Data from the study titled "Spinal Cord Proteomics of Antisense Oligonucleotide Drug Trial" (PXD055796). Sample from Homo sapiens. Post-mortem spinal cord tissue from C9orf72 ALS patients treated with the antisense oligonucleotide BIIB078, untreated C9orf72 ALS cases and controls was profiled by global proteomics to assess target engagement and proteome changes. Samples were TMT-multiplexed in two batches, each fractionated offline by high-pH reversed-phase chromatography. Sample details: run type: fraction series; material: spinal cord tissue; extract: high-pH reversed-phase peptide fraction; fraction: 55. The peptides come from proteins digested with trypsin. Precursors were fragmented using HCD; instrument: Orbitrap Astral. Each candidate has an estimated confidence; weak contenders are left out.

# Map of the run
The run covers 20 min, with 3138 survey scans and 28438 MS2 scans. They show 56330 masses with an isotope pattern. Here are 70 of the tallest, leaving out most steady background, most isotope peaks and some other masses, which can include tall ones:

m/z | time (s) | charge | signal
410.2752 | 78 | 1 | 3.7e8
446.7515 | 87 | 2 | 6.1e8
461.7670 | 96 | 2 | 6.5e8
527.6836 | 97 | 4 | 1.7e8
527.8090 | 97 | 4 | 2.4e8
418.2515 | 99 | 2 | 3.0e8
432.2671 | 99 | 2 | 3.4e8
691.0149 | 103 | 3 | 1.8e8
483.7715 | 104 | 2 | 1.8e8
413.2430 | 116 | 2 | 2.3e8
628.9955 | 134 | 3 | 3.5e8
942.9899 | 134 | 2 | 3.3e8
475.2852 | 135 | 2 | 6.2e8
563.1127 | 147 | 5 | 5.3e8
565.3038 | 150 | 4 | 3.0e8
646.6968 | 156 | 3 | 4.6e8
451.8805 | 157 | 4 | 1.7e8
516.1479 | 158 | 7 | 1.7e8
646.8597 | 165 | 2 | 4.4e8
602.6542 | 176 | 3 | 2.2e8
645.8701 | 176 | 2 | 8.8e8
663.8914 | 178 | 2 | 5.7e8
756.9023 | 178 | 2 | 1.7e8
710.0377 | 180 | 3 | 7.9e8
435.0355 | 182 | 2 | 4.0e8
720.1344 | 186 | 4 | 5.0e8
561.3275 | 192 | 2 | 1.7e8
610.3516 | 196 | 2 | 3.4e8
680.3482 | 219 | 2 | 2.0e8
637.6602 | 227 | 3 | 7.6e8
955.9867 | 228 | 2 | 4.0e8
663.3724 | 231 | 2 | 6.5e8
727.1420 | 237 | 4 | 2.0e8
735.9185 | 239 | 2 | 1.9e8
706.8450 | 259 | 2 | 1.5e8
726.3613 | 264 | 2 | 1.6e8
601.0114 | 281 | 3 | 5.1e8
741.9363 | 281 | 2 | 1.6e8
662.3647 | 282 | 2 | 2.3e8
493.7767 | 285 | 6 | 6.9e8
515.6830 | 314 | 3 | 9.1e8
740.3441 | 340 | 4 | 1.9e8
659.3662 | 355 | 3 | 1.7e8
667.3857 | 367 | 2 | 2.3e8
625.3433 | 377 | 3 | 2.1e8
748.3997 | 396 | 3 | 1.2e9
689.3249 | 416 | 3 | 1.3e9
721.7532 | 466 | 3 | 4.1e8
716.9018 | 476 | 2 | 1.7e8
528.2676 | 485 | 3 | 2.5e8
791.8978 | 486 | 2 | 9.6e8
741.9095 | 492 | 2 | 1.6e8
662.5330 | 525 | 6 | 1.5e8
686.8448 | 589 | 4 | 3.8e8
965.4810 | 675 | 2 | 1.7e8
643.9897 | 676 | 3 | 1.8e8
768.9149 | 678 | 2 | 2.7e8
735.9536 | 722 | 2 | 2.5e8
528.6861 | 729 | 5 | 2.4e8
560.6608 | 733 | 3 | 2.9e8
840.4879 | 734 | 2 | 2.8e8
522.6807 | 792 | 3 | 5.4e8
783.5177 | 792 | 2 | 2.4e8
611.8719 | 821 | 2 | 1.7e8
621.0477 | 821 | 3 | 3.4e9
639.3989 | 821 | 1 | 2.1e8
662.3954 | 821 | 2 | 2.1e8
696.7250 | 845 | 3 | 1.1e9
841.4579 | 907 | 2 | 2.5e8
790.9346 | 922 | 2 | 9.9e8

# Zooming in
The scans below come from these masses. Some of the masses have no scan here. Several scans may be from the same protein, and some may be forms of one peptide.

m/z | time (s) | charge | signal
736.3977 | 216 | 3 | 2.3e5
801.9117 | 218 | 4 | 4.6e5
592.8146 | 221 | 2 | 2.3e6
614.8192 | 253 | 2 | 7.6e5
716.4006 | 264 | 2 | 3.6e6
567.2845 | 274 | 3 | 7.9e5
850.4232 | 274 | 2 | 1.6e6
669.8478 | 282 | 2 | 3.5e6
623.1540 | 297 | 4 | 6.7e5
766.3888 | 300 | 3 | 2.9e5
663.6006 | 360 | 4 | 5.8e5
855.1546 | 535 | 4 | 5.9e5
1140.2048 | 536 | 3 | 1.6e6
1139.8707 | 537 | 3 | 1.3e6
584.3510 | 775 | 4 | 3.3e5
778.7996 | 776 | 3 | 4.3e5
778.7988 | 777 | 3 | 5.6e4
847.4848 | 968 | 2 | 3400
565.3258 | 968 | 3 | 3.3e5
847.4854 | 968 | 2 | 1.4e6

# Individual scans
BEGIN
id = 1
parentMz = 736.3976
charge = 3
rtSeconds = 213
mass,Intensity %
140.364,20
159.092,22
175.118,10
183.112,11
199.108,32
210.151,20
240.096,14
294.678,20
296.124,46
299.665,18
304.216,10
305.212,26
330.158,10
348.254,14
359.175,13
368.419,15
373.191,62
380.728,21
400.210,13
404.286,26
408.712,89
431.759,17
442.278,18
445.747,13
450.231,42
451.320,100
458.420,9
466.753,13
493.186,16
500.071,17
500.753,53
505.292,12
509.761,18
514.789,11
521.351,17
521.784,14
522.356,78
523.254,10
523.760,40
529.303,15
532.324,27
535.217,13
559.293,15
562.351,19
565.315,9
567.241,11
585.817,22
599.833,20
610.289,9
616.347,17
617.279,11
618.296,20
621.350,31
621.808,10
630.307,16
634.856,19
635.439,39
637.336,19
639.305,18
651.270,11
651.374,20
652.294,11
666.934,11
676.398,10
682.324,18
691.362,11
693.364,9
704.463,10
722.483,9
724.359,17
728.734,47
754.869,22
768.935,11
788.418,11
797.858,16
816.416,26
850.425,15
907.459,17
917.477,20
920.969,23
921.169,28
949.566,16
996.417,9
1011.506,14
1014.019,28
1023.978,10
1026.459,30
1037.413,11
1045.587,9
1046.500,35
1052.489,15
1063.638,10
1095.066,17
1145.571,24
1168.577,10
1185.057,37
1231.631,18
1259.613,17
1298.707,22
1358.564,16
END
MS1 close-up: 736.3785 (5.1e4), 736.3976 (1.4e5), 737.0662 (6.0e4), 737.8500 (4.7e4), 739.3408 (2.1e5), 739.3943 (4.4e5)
Call: (tmtpro)-HSSEATEVNPESLAK(tmtpro) (prob. 0.99)
Source protein: Zinc finger ZZ-type and EF-hand domain-containing protein 1 (ZZEF1, O43149)
Assignments: y1+ 451.32, y2+ 522.36, y3+ 635.44, y4+ 722.48, b1+ 442.28, b2+ 529.30, b3+ 616.35, b4++ 373.19, b5+ 816.42, b5++ 408.71, b6+ 917.48, b7+ 1046.50, b7++ 523.76, b8+ 1145.57, b9+ 1259.61, b9++ 630.31, y4-H2O+ 704.46, y7-NH3+ 1045.59, b3-H2O++ 299.67, b6-H2O++ 450.23, b9-NH3++ 621.81, a5+ 788.42, whole tag 305.21

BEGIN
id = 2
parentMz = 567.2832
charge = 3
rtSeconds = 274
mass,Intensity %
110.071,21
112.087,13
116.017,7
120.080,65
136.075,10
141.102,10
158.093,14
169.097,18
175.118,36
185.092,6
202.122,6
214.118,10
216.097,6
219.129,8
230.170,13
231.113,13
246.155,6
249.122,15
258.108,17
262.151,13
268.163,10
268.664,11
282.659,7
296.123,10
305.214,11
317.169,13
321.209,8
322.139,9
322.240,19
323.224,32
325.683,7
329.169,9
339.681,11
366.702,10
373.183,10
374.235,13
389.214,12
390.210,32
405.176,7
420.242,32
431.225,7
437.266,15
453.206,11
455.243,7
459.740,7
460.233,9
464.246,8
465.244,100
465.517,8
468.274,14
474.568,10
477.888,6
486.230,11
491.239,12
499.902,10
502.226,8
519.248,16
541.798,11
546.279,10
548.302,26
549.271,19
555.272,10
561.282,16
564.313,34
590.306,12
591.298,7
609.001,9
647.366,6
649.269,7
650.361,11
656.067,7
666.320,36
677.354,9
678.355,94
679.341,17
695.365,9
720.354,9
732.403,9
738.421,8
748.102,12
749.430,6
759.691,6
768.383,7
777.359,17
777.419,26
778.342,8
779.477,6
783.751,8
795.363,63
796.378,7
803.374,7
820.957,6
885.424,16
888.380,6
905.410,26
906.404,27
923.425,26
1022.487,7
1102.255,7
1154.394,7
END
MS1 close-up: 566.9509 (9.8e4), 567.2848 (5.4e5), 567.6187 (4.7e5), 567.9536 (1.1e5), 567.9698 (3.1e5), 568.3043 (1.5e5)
Call: (tmtpro)-C(cam)VNVQEFEQSR (prob. 0.99)
Source protein: Stonin-1 (STON1, Q9Y6Q2)
Assignments: y1+ 175.12, y2+ 262.15, y3+ 390.21, y4+ 519.25, y5+ 666.32, y6+ 795.36, y7+ 923.43, y8+ 1022.49, b1+ 465.24, b2+ 564.31, b3+ 678.36, b4+ 777.42, y1-NH3+ 158.09, y3-NH3+ 373.18, y4-NH3+ 502.23, y6-H2O+ 777.36, y6-NH3+ 778.34, y7-H2O+ 905.41, y7-H2O++ 453.21, a3+ 650.36, a4+ 749.43, precursor-H2O+++ 561.28, int(VN) 214.12, int(QS) 216.10, int(QE) 258.11, int(QEF) 405.18, R-NH3 immonium 112.09, F immonium 120.08, whole tag 305.21

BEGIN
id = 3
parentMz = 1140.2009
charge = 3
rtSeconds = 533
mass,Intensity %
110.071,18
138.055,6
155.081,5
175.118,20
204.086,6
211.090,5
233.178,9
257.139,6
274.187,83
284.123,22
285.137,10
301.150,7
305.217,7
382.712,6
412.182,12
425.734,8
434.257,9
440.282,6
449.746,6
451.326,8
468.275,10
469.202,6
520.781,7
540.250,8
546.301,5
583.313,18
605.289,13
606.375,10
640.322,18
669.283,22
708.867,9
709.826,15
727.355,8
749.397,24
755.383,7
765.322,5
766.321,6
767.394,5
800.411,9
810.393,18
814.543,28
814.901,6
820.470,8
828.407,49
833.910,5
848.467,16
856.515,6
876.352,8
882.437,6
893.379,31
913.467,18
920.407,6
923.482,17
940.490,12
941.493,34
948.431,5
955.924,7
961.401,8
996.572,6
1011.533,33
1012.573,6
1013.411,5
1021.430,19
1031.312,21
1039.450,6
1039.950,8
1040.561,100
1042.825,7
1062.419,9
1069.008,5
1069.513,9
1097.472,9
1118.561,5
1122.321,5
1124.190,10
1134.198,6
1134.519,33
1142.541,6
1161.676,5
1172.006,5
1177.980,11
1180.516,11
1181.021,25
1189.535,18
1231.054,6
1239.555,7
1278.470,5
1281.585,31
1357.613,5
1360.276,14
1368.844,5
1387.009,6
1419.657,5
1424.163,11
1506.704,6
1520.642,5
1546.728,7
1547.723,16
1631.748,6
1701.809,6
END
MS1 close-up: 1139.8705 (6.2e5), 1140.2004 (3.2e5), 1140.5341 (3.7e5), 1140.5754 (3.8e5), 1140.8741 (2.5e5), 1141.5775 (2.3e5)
Call: (tmtpro)-YDGSTIVPGEQGAEYQHFIQQC(cam)TDDVR picked at isotope +1 (prob. 0.75); alternatively (tmtpro)-YDGSTIVPGEQGAEYQ(deam)HFIQQC(cam)TDDVR (prob. 0.05)
Source protein: Coactosin-like protein (COTL1, Q14019)
Assignments under the best match: y1+ 175.12, y2+ 274.19, y5+ 605.29, y6+ 765.32, y7+ 893.38, y8+ 1021.43, y9+ 1134.52, y10+ 1281.59, y11++ 709.83, y12+ 1546.73, y20++ 1189.54, b1+ 468.28, b2+ 583.31, b3+ 640.32, b4+ 727.36, b5+ 828.41, b6+ 941.49, b7+ 1040.56, b17++ 1069.01, b18++ 1142.54, y7-NH3+ 876.35, y17-NH3++ 1039.45, y20-H2O++ 1180.52, y20-NH3++ 1181.02, b5-H2O+ 810.39, b6-H2O+ 923.48, b24-NH3++ 1506.70, a1+ 440.28, a5+ 800.41, precursor-NH3+++ 1134.20, int(PG) 155.08, int(PGE) 284.12, int(PGEQ) 412.18, int(PGEQG) 469.20, H immonium 110.07, y6+ isotope 766.32, y17-NH3++ isotope 1039.95, b17++ isotope 1069.51, y12+ isotope 1547.72

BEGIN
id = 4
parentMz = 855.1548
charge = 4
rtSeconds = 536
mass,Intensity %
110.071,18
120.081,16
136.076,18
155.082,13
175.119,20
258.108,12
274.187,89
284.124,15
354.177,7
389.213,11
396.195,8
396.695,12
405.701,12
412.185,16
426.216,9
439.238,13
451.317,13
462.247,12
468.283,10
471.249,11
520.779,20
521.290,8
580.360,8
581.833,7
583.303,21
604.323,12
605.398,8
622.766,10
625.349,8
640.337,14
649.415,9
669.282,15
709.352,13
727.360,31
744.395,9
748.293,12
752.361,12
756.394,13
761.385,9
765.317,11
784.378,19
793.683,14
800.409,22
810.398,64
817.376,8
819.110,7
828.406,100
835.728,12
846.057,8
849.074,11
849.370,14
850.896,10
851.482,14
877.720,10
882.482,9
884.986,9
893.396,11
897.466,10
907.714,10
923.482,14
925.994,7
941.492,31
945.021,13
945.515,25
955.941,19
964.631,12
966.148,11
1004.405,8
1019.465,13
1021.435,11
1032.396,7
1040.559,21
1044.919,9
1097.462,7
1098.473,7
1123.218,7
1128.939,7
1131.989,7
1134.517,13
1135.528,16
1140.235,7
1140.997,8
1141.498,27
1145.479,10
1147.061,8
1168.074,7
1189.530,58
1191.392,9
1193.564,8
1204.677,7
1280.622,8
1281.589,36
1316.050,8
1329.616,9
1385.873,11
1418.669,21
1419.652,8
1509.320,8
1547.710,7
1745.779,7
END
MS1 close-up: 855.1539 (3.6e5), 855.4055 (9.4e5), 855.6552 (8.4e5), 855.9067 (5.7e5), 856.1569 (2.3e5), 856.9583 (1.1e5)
Call: (tmtpro)-YDGSTIVPGEQGAEYQHFIQQC(cam)TDDVR (prob. 0.99)
Source protein: Coactosin-like protein (COTL1, Q14019)
Assignments: y1+ 175.12, y2+ 274.19, y3+ 389.21, y6+ 765.32, y7+ 893.40, y8+ 1021.44, y9+ 1134.52, y10+ 1281.59, y11+ 1418.67, y19++ 1141.00, y20++ 1189.53, b1+ 468.28, b2+ 583.30, b3+ 640.34, b4+ 727.36, b5+ 828.41, b6+ 941.49, b7+ 1040.56, y6-NH3+ 748.29, y8-NH3+ 1004.41, y19-H2O++ 1131.99, b4-H2O+ 709.35, b5-H2O+ 810.40, b6-H2O+ 923.48, a5+ 800.41, precursor-NH3++++ 850.90, int(PG) 155.08, int(EQ) 258.11, int(PGE) 284.12, int(PGEQ) 412.19, H immonium 110.07, F immonium 120.08, Y immonium 136.08, y9+ isotope 1135.53

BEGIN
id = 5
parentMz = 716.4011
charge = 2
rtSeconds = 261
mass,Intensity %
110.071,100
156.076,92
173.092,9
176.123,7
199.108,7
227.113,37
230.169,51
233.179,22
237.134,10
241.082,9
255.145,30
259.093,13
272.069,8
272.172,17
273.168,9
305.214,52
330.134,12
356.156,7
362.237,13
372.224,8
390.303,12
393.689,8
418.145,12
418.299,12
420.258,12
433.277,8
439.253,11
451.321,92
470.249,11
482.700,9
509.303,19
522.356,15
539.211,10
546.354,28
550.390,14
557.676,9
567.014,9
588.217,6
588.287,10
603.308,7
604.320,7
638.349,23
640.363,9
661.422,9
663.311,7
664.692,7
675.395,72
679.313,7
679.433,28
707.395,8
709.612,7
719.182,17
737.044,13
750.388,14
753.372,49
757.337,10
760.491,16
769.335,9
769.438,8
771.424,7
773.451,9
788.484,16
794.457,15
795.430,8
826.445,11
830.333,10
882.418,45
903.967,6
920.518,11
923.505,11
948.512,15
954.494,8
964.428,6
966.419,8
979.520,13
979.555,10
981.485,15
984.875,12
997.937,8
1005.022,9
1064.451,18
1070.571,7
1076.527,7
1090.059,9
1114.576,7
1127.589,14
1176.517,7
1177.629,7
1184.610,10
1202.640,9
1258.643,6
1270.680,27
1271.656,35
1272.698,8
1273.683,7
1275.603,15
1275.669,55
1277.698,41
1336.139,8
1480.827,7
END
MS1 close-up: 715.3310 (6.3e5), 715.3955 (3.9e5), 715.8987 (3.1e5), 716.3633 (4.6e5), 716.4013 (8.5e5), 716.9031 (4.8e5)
Call: (tmtpro)-GFEDEVK(tmtpro) (prob. 0.99)
Source protein: eIF5-mimic protein 2 (BZW1, Q7L1Q6)
Assignments: y1+ 451.32, y2+ 550.39, y3+ 679.43, y4+ 794.46, y5+ 923.51, y6+ 1070.57, b1+ 362.24, b2+ 509.30, b3+ 638.35, b4+ 753.37, b5+ 882.42, b6+ 981.49, y3-H2O+ 661.42, precursor-H2O++ 707.40, whole tag 305.21

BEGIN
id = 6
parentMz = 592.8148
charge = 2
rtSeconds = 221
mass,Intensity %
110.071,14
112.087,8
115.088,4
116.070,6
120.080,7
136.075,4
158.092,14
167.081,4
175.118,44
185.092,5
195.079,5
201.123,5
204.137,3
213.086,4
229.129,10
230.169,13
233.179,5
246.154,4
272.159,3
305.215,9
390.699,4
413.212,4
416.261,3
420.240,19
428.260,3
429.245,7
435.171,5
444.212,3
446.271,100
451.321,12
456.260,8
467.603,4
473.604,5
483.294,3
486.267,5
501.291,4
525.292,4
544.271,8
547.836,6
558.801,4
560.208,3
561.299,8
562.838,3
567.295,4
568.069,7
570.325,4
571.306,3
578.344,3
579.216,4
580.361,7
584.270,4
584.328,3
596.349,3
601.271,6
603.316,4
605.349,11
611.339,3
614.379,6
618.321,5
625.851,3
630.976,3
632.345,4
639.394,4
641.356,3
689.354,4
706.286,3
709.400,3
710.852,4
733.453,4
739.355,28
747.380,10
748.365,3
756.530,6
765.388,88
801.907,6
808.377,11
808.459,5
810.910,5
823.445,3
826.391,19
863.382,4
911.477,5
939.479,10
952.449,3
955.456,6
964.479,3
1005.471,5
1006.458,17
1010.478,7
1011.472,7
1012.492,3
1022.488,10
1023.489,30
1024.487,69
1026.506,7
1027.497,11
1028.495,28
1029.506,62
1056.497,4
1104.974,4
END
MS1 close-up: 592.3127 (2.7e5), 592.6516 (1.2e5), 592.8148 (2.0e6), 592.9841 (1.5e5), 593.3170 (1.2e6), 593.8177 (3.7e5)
Call: (tmtpro)-DFGDSLAR (prob. 0.99)
Source protein: Intermembrane lipid transfer protein VPS13C (VPS13C, Q709C8)
Assignments: y1+ 175.12, y2+ 246.15, y4+ 446.27, y5+ 561.30, y6+ 618.32, y7+ 765.39, b1+ 420.24, b4+ 739.36, b5+ 826.39, b6+ 939.48, y1-NH3+ 158.09, y2-NH3+ 229.13, y4-H2O+ 428.26, y4-NH3+ 429.25, y5-NH3+ 544.27, y7-H2O+ 747.38, y7-NH3+ 748.37, b5-H2O+ 808.38, a6+ 911.48, int(SL) 201.12, int(SLA) 272.16, R-NH3 immonium 112.09, F immonium 120.08, whole tag 305.22

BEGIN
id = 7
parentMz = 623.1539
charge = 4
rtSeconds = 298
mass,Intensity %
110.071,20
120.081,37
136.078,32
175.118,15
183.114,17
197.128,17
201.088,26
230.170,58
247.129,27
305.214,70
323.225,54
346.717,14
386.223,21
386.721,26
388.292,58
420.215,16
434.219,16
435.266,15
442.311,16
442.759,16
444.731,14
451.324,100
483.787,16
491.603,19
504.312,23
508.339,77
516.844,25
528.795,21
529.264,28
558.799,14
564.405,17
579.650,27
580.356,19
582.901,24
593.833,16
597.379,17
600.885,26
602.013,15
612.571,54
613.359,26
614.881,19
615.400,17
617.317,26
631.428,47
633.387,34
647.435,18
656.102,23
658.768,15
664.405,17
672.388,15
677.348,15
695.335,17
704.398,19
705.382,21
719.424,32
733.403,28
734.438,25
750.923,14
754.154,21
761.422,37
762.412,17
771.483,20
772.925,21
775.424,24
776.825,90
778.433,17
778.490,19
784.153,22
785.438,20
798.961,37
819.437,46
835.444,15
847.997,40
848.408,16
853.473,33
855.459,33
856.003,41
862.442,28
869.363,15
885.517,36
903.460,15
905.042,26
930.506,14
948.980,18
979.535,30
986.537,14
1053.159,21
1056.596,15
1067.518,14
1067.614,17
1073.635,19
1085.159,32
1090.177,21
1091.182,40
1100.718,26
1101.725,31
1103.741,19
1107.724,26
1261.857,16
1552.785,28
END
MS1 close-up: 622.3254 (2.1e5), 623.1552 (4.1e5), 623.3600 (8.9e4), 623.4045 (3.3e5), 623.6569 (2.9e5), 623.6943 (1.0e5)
Call: (tmtpro)-TQVYK(tmtpro)PPALK(tmtpro)K(tmtpro) (prob. 0.90)
Source protein: Zinc finger C2HC domain-containing protein 1A (ZC2HC1A, Q96GY0)
Assignments: y1+ 451.32, y2++ 442.31, y5++ 582.90, y6+ 1261.86, y6++ 631.43, b3+ 633.39, b5++ 614.88, b4-H2O+ 778.43, Y immonium 136.08, whole tag 305.21

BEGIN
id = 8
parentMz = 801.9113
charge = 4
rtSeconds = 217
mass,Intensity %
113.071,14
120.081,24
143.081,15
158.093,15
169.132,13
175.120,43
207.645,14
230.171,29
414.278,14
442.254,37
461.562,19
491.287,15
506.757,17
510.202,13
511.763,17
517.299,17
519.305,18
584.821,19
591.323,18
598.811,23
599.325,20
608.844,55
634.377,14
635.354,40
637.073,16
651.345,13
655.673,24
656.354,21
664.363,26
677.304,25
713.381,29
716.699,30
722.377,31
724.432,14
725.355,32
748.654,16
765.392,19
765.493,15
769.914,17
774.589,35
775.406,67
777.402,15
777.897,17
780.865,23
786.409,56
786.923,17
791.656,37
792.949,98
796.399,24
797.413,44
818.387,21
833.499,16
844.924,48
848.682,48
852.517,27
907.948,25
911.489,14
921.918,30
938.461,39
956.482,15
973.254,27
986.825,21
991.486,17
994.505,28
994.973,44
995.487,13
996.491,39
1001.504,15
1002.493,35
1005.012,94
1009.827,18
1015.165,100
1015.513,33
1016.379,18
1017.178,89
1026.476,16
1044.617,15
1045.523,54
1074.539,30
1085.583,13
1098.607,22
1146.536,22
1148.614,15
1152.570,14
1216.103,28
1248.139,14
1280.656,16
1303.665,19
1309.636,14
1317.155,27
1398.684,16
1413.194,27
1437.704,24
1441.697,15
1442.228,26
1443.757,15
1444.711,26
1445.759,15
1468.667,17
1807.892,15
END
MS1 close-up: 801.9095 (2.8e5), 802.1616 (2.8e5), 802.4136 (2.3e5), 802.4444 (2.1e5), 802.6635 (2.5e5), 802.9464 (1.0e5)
Call: (tmtpro)-SYTGPTERPPNEPEETPVQRPSLYR (prob. 0.99)
Source protein: Acylglycerol kinase, mitochondrial (AGK, Q53H12)
Assignments: y1+ 175.12, y5+ 635.35, y10++ 608.84, y13++ 786.41, y15++ 907.95, y16++ 956.48, y17++ 1005.01, y18+++ 722.38, y19+++ 765.39, y24+++ 938.46, b3+ 656.35, b4+ 713.38, b6+ 911.49, b8++ 598.81, b15++ 994.97, b16++ 1045.52, y1-NH3+ 158.09, y9-NH3+ 1098.61, y11-H2O++ 664.36, y13-H2O++ 777.40, y13-NH3++ 777.90, y17-NH3++ 996.49, y18-NH3++ 1074.54, y23-NH3++ 1317.16, y24-NH3++ 1398.68, precursor-H2O++++ 797.41

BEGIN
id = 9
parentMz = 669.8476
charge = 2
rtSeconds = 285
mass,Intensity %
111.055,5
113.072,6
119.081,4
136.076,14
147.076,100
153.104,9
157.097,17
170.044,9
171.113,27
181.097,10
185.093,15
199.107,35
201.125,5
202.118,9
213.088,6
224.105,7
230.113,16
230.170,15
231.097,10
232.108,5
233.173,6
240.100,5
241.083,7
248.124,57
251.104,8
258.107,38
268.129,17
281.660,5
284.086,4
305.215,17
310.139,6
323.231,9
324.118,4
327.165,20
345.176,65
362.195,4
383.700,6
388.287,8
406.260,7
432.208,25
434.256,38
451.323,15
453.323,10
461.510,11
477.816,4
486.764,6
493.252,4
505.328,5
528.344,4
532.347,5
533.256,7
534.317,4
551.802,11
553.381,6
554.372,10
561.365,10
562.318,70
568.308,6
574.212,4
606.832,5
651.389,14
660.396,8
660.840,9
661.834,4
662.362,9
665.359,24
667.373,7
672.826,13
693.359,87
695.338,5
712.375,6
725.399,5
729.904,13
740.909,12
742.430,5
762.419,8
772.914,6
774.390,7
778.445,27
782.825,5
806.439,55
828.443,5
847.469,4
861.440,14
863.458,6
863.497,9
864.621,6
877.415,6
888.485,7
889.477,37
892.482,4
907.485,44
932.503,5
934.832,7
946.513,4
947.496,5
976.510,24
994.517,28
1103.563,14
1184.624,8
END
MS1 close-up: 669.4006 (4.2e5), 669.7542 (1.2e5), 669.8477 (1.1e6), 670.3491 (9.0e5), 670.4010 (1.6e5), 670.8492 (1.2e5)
Call: (tmtpro)-EQMLTSPTQ (prob. 0.99)
Source protein: Acylglycerol kinase, mitochondrial (AGK, Q53H12)
Assignments: y1+ 147.08, y2+ 248.12, y3+ 345.18, y4+ 432.21, y5+ 533.26, b1+ 434.26, b2+ 562.32, b3+ 693.36, b4+ 806.44, b5+ 907.49, b6+ 994.52, y2-H2O+ 230.11, y2-NH3+ 231.10, y3-H2O+ 327.17, b5-H2O+ 889.48, b6-H2O+ 976.51, a1+ 406.26, a2+ 534.32, a3+ 665.36, a4+ 778.45, precursor-H2O++ 660.84, int(SP-CO) 157.10, int(PT-CO) 171.11, int(PT-H2O) 181.10, int(SP) 185.09, int(PT) 199.11, whole tag 305.22

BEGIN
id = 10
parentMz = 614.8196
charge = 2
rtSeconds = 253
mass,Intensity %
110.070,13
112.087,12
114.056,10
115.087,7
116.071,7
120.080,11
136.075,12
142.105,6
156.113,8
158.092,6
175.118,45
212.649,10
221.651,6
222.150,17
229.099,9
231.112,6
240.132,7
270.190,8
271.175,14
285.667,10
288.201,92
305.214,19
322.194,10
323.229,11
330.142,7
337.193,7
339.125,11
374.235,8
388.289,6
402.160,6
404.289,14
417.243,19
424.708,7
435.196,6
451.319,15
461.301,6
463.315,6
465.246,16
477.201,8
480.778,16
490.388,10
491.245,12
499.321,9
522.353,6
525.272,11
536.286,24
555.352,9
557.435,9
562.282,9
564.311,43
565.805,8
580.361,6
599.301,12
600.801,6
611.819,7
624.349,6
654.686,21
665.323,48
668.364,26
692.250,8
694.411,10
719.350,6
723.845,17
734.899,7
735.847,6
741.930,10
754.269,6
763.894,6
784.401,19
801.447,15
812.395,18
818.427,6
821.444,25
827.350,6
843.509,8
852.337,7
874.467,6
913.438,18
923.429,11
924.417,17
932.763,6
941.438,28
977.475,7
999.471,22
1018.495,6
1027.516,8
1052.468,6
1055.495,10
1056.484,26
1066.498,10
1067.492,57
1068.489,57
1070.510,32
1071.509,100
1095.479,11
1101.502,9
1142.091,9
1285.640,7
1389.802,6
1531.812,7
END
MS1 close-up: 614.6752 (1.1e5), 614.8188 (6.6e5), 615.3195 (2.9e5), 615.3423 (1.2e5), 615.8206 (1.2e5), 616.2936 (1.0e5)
Call: (tmtpro)-C(cam)AEFELR (prob. 0.98)
Source protein: 1-phosphatidylinositol 4,5-bisphosphate phosphodiesterase gamma-2 (PLCG2, P16885)
Assignments: y1+ 175.12, y2+ 288.20, y3+ 417.24, y4+ 564.31, b1+ 465.25, b2+ 536.29, b3+ 665.32, b4+ 812.40, b5+ 941.44, y1-NH3+ 158.09, y2-H2O+ 270.19, y2-NH3+ 271.18, b5-H2O+ 923.43, a4+ 784.40, a5+ 913.44, R-NH3 immonium 112.09, F immonium 120.08, whole tag 305.21

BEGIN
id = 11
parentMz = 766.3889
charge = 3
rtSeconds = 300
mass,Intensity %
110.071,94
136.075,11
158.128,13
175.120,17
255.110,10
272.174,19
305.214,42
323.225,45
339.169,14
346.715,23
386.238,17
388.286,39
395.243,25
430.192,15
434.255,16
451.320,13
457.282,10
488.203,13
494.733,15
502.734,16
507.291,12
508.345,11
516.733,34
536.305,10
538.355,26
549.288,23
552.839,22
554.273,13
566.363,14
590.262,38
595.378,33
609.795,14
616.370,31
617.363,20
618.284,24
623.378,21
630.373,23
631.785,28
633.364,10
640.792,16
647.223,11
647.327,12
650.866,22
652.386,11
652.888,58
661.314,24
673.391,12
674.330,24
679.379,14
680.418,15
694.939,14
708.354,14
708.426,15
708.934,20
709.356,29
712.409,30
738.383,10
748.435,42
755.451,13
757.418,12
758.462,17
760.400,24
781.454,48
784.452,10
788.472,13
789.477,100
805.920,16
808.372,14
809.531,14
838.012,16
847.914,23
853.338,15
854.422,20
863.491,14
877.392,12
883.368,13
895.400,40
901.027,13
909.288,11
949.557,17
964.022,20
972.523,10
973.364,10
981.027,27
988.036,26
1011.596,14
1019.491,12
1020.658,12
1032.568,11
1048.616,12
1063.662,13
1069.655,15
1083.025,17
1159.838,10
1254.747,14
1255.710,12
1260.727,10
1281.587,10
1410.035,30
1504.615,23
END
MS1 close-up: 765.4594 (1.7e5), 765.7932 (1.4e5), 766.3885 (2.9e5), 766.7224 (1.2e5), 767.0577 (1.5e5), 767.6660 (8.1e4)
Call: (tmtpro)-DEGSDSHFTLDPPGSK(tmtpro) (prob. 0.99)
Source protein: Stonin-1 (STON1, Q9Y6Q2)
Assignments: y1+ 451.32, y2+ 538.36, y3+ 595.38, y4++ 346.72, y5+ 789.48, y5++ 395.24, y9++ 633.36, b2+ 549.29, b5+ 808.37, b6+ 895.40, b7++ 516.73, b8++ 590.26, b9++ 640.79, y5-H2O++ 386.24, b6-H2O+ 877.39, b9-H2O++ 631.79, precursor-H2O+++ 760.40, int(PPGS) 339.17, H immonium 110.07, whole tag 305.21

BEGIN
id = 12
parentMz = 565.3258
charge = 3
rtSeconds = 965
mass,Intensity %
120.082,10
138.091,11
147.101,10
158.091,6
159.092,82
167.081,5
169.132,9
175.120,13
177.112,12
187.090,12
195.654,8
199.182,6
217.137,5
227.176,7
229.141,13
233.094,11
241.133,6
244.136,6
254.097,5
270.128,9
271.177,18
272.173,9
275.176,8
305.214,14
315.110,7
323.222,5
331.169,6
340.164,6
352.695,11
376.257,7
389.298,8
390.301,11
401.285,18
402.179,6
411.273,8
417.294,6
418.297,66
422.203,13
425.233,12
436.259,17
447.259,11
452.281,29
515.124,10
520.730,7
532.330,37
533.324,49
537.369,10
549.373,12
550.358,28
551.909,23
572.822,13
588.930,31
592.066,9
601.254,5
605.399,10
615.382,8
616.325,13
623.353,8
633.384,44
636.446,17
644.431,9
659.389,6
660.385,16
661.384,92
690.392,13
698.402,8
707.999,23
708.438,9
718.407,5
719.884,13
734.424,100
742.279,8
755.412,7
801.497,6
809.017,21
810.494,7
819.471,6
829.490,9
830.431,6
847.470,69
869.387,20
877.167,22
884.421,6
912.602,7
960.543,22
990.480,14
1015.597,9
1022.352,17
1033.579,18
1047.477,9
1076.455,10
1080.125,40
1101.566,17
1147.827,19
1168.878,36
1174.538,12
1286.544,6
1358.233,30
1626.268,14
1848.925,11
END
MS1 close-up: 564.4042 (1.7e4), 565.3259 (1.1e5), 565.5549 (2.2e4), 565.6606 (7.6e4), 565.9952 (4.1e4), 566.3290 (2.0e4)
Call: (tmtpro)-LDQWLTTMLLR (prob. 0.99)
Source protein: Beta-soluble NSF attachment protein (NAPB, Q9H115) (or a close relative)
Assignments: y1+ 175.12, y3+ 401.29, y4+ 532.33, y5+ 633.38, y6+ 734.42, y8+ 1033.58, b1+ 418.30, b2+ 533.32, b3+ 661.38, b4+ 847.47, b5+ 960.54, y1-NH3+ 158.09, y2-NH3+ 271.18, y7-H2O+ 829.49, y9-NH3++ 572.82, b4-NH3+ 830.43, a1+ 390.30, a4+ 819.47, int(LL-CO) 199.18, int(LL) 227.18, int(TM) 233.09, W immonium 159.09, whole tag 305.21

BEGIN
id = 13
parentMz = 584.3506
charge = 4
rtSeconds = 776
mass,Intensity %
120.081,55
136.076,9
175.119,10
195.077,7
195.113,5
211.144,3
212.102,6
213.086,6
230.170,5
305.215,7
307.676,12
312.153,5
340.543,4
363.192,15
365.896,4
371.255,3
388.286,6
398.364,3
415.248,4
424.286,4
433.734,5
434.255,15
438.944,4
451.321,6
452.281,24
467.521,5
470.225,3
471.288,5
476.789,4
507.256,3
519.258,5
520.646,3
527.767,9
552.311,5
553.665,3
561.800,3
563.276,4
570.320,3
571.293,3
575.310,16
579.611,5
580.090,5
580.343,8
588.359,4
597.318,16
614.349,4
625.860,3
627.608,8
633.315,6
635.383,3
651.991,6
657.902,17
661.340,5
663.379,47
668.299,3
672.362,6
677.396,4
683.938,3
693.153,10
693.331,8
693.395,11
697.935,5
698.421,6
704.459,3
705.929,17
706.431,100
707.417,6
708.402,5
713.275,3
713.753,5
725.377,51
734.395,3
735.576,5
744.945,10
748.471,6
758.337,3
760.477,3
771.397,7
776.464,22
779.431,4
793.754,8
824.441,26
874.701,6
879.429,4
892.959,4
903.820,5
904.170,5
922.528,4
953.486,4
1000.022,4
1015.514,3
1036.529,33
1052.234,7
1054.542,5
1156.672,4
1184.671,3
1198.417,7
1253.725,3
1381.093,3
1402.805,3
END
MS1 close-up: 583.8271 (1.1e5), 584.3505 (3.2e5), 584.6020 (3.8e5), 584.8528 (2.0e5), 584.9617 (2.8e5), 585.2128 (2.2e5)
Call: (tmtpro)-FPNLFPPLK(tmtpro)PETVAR (prob. 0.99)
Source protein: Short-chain dehydrogenase/reductase 3 (DHRS3, O75911)
Assignments: y1+ 175.12, y5+ 575.31, y6+ 672.36, y9++ 657.90, y9+++ 438.94, y10++ 706.43, y10+++ 471.29, b1+ 452.28, b3+ 663.38, b4+ 776.46, a1+ 424.29, a3+ 635.38, precursor-NH3++++ 580.09, F immonium 120.08, whole tag 305.22, precursor-NH3++++ isotope 580.34

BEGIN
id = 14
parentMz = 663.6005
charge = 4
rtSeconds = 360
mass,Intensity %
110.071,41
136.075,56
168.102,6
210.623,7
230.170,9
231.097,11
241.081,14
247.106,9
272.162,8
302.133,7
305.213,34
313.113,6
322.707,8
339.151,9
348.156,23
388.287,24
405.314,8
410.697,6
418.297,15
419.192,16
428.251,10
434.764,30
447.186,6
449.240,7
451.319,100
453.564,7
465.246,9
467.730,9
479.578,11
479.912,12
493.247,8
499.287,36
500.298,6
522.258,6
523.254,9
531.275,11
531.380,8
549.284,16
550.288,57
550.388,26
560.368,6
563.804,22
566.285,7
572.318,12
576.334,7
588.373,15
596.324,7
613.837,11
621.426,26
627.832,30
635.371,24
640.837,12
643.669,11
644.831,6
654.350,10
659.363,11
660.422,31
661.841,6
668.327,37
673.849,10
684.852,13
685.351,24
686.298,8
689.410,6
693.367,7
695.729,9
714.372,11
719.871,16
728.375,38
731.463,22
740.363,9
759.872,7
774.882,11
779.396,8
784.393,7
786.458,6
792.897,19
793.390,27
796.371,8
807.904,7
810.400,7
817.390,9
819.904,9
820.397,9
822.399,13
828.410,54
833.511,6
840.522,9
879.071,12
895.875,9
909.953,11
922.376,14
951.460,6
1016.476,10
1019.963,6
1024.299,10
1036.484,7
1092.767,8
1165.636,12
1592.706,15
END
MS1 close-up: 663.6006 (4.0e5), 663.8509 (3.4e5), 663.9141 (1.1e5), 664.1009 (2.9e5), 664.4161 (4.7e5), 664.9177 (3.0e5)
Call: (tmtpro)-LLEAHEEQNSEAYT(-h2o)EAVK(tmtpro) (prob. 0.80); alternatively (tmtpro)-LLEAHEEQNSEAYTE(-h2o)AVK(tmtpro) (prob. 0.10)
Source protein: Beta-soluble NSF attachment protein (NAPB, Q9H115)
Assignments under the best match: y1+ 451.32, y2+ 550.39, y3+ 621.43, y5+ 833.51, b1+ 418.30, b2+ 531.38, b3+ 660.42, b4+ 731.46, b5++ 434.76, b6++ 499.29, b7++ 563.80, b8++ 627.83, b9++ 684.85, b10++ 728.38, b11++ 792.90, b12++ 828.41, b13++ 909.95, b14++ 951.46, b10-NH3++ 719.87, b11-NH3++ 784.39, b12-NH3++ 819.90, int(YT(-h2o)) 247.11, int(EAYT(-h2o)) 447.19, H immonium 110.07, Y immonium 136.08, whole tag 305.21

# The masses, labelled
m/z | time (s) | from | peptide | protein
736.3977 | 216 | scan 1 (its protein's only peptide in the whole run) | (tmtpro)-HSSEATEVNPESLAK(tmtpro) | ZZEF1 (rests on one peptide)
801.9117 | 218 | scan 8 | (tmtpro)-SYTGPTERPPNEPEETPVQRPSLYR | AGK
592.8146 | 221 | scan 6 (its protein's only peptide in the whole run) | (tmtpro)-DFGDSLAR | VPS13C (rests on one peptide)
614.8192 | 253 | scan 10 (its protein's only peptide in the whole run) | (tmtpro)-C(cam)AEFELR | PLCG2 (rests on one peptide)
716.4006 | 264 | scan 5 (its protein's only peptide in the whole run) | (tmtpro)-GFEDEVK(tmtpro) | BZW1 (rests on one peptide)
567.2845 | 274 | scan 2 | (tmtpro)-C(cam)VNVQEFEQSR | STON1
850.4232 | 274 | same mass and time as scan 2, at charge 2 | (tmtpro)-C(cam)VNVQEFEQSR | STON1
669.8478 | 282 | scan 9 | (tmtpro)-EQMLTSPTQ | AGK
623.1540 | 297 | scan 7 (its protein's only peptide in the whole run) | (tmtpro)-TQVYK(tmtpro)PPALK(tmtpro)K(tmtpro) | ZC2HC1A (rests on one peptide)
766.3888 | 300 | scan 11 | (tmtpro)-DEGSDSHFTLDPPGSK(tmtpro) | STON1
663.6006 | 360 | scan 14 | (tmtpro)-LLEAHEEQNSEAYT(-h2o)EAVK(tmtpro) (site uncertain) | NAPB
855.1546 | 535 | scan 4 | (tmtpro)-YDGSTIVPGEQGAEYQHFIQQC(cam)TDDVR | COTL1
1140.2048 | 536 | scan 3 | (tmtpro)-YDGSTIVPGEQGAEYQHFIQQC(cam)TDDVR picked at isotope +1 (uncertain) | COTL1
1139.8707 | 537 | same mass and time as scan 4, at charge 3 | (tmtpro)-YDGSTIVPGEQGAEYQHFIQQC(cam)TDDVR | COTL1
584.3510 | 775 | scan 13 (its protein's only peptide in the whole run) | (tmtpro)-FPNLFPPLK(tmtpro)PETVAR | DHRS3 (rests on one peptide)
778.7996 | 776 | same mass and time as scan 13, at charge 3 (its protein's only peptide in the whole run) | (tmtpro)-FPNLFPPLK(tmtpro)PETVAR | DHRS3 (rests on one peptide)
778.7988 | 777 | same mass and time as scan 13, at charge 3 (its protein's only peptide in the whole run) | (tmtpro)-FPNLFPPLK(tmtpro)PETVAR | DHRS3 (rests on one peptide)
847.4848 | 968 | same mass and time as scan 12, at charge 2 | (tmtpro)-LDQWLTTMLLR | NAPB (or a close relative)
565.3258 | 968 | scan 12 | (tmtpro)-LDQWLTTMLLR | NAPB (or a close relative)
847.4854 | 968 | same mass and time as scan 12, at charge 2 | (tmtpro)-LDQWLTTMLLR | NAPB (or a close relative)

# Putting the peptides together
- Scans 2 and 11: 2 peptides of Stonin-1 (STON1, Q9Y6Q2). These scans cover residues 189-204 and 490-500 of its 735 residues.
- Scans 8 and 9: 2 peptides of Acylglycerol kinase, mitochondrial (AGK, Q53H12). These scans cover residues 253-277 and 414-422 of its 422 residues.
- Scans 12 and 14: 2 peptides of Beta-soluble NSF attachment protein (NAPB, Q9H115). These scans cover residues 247-264 and 272-282 of its 298 residues. 1 of the peptides could also come from a close relative.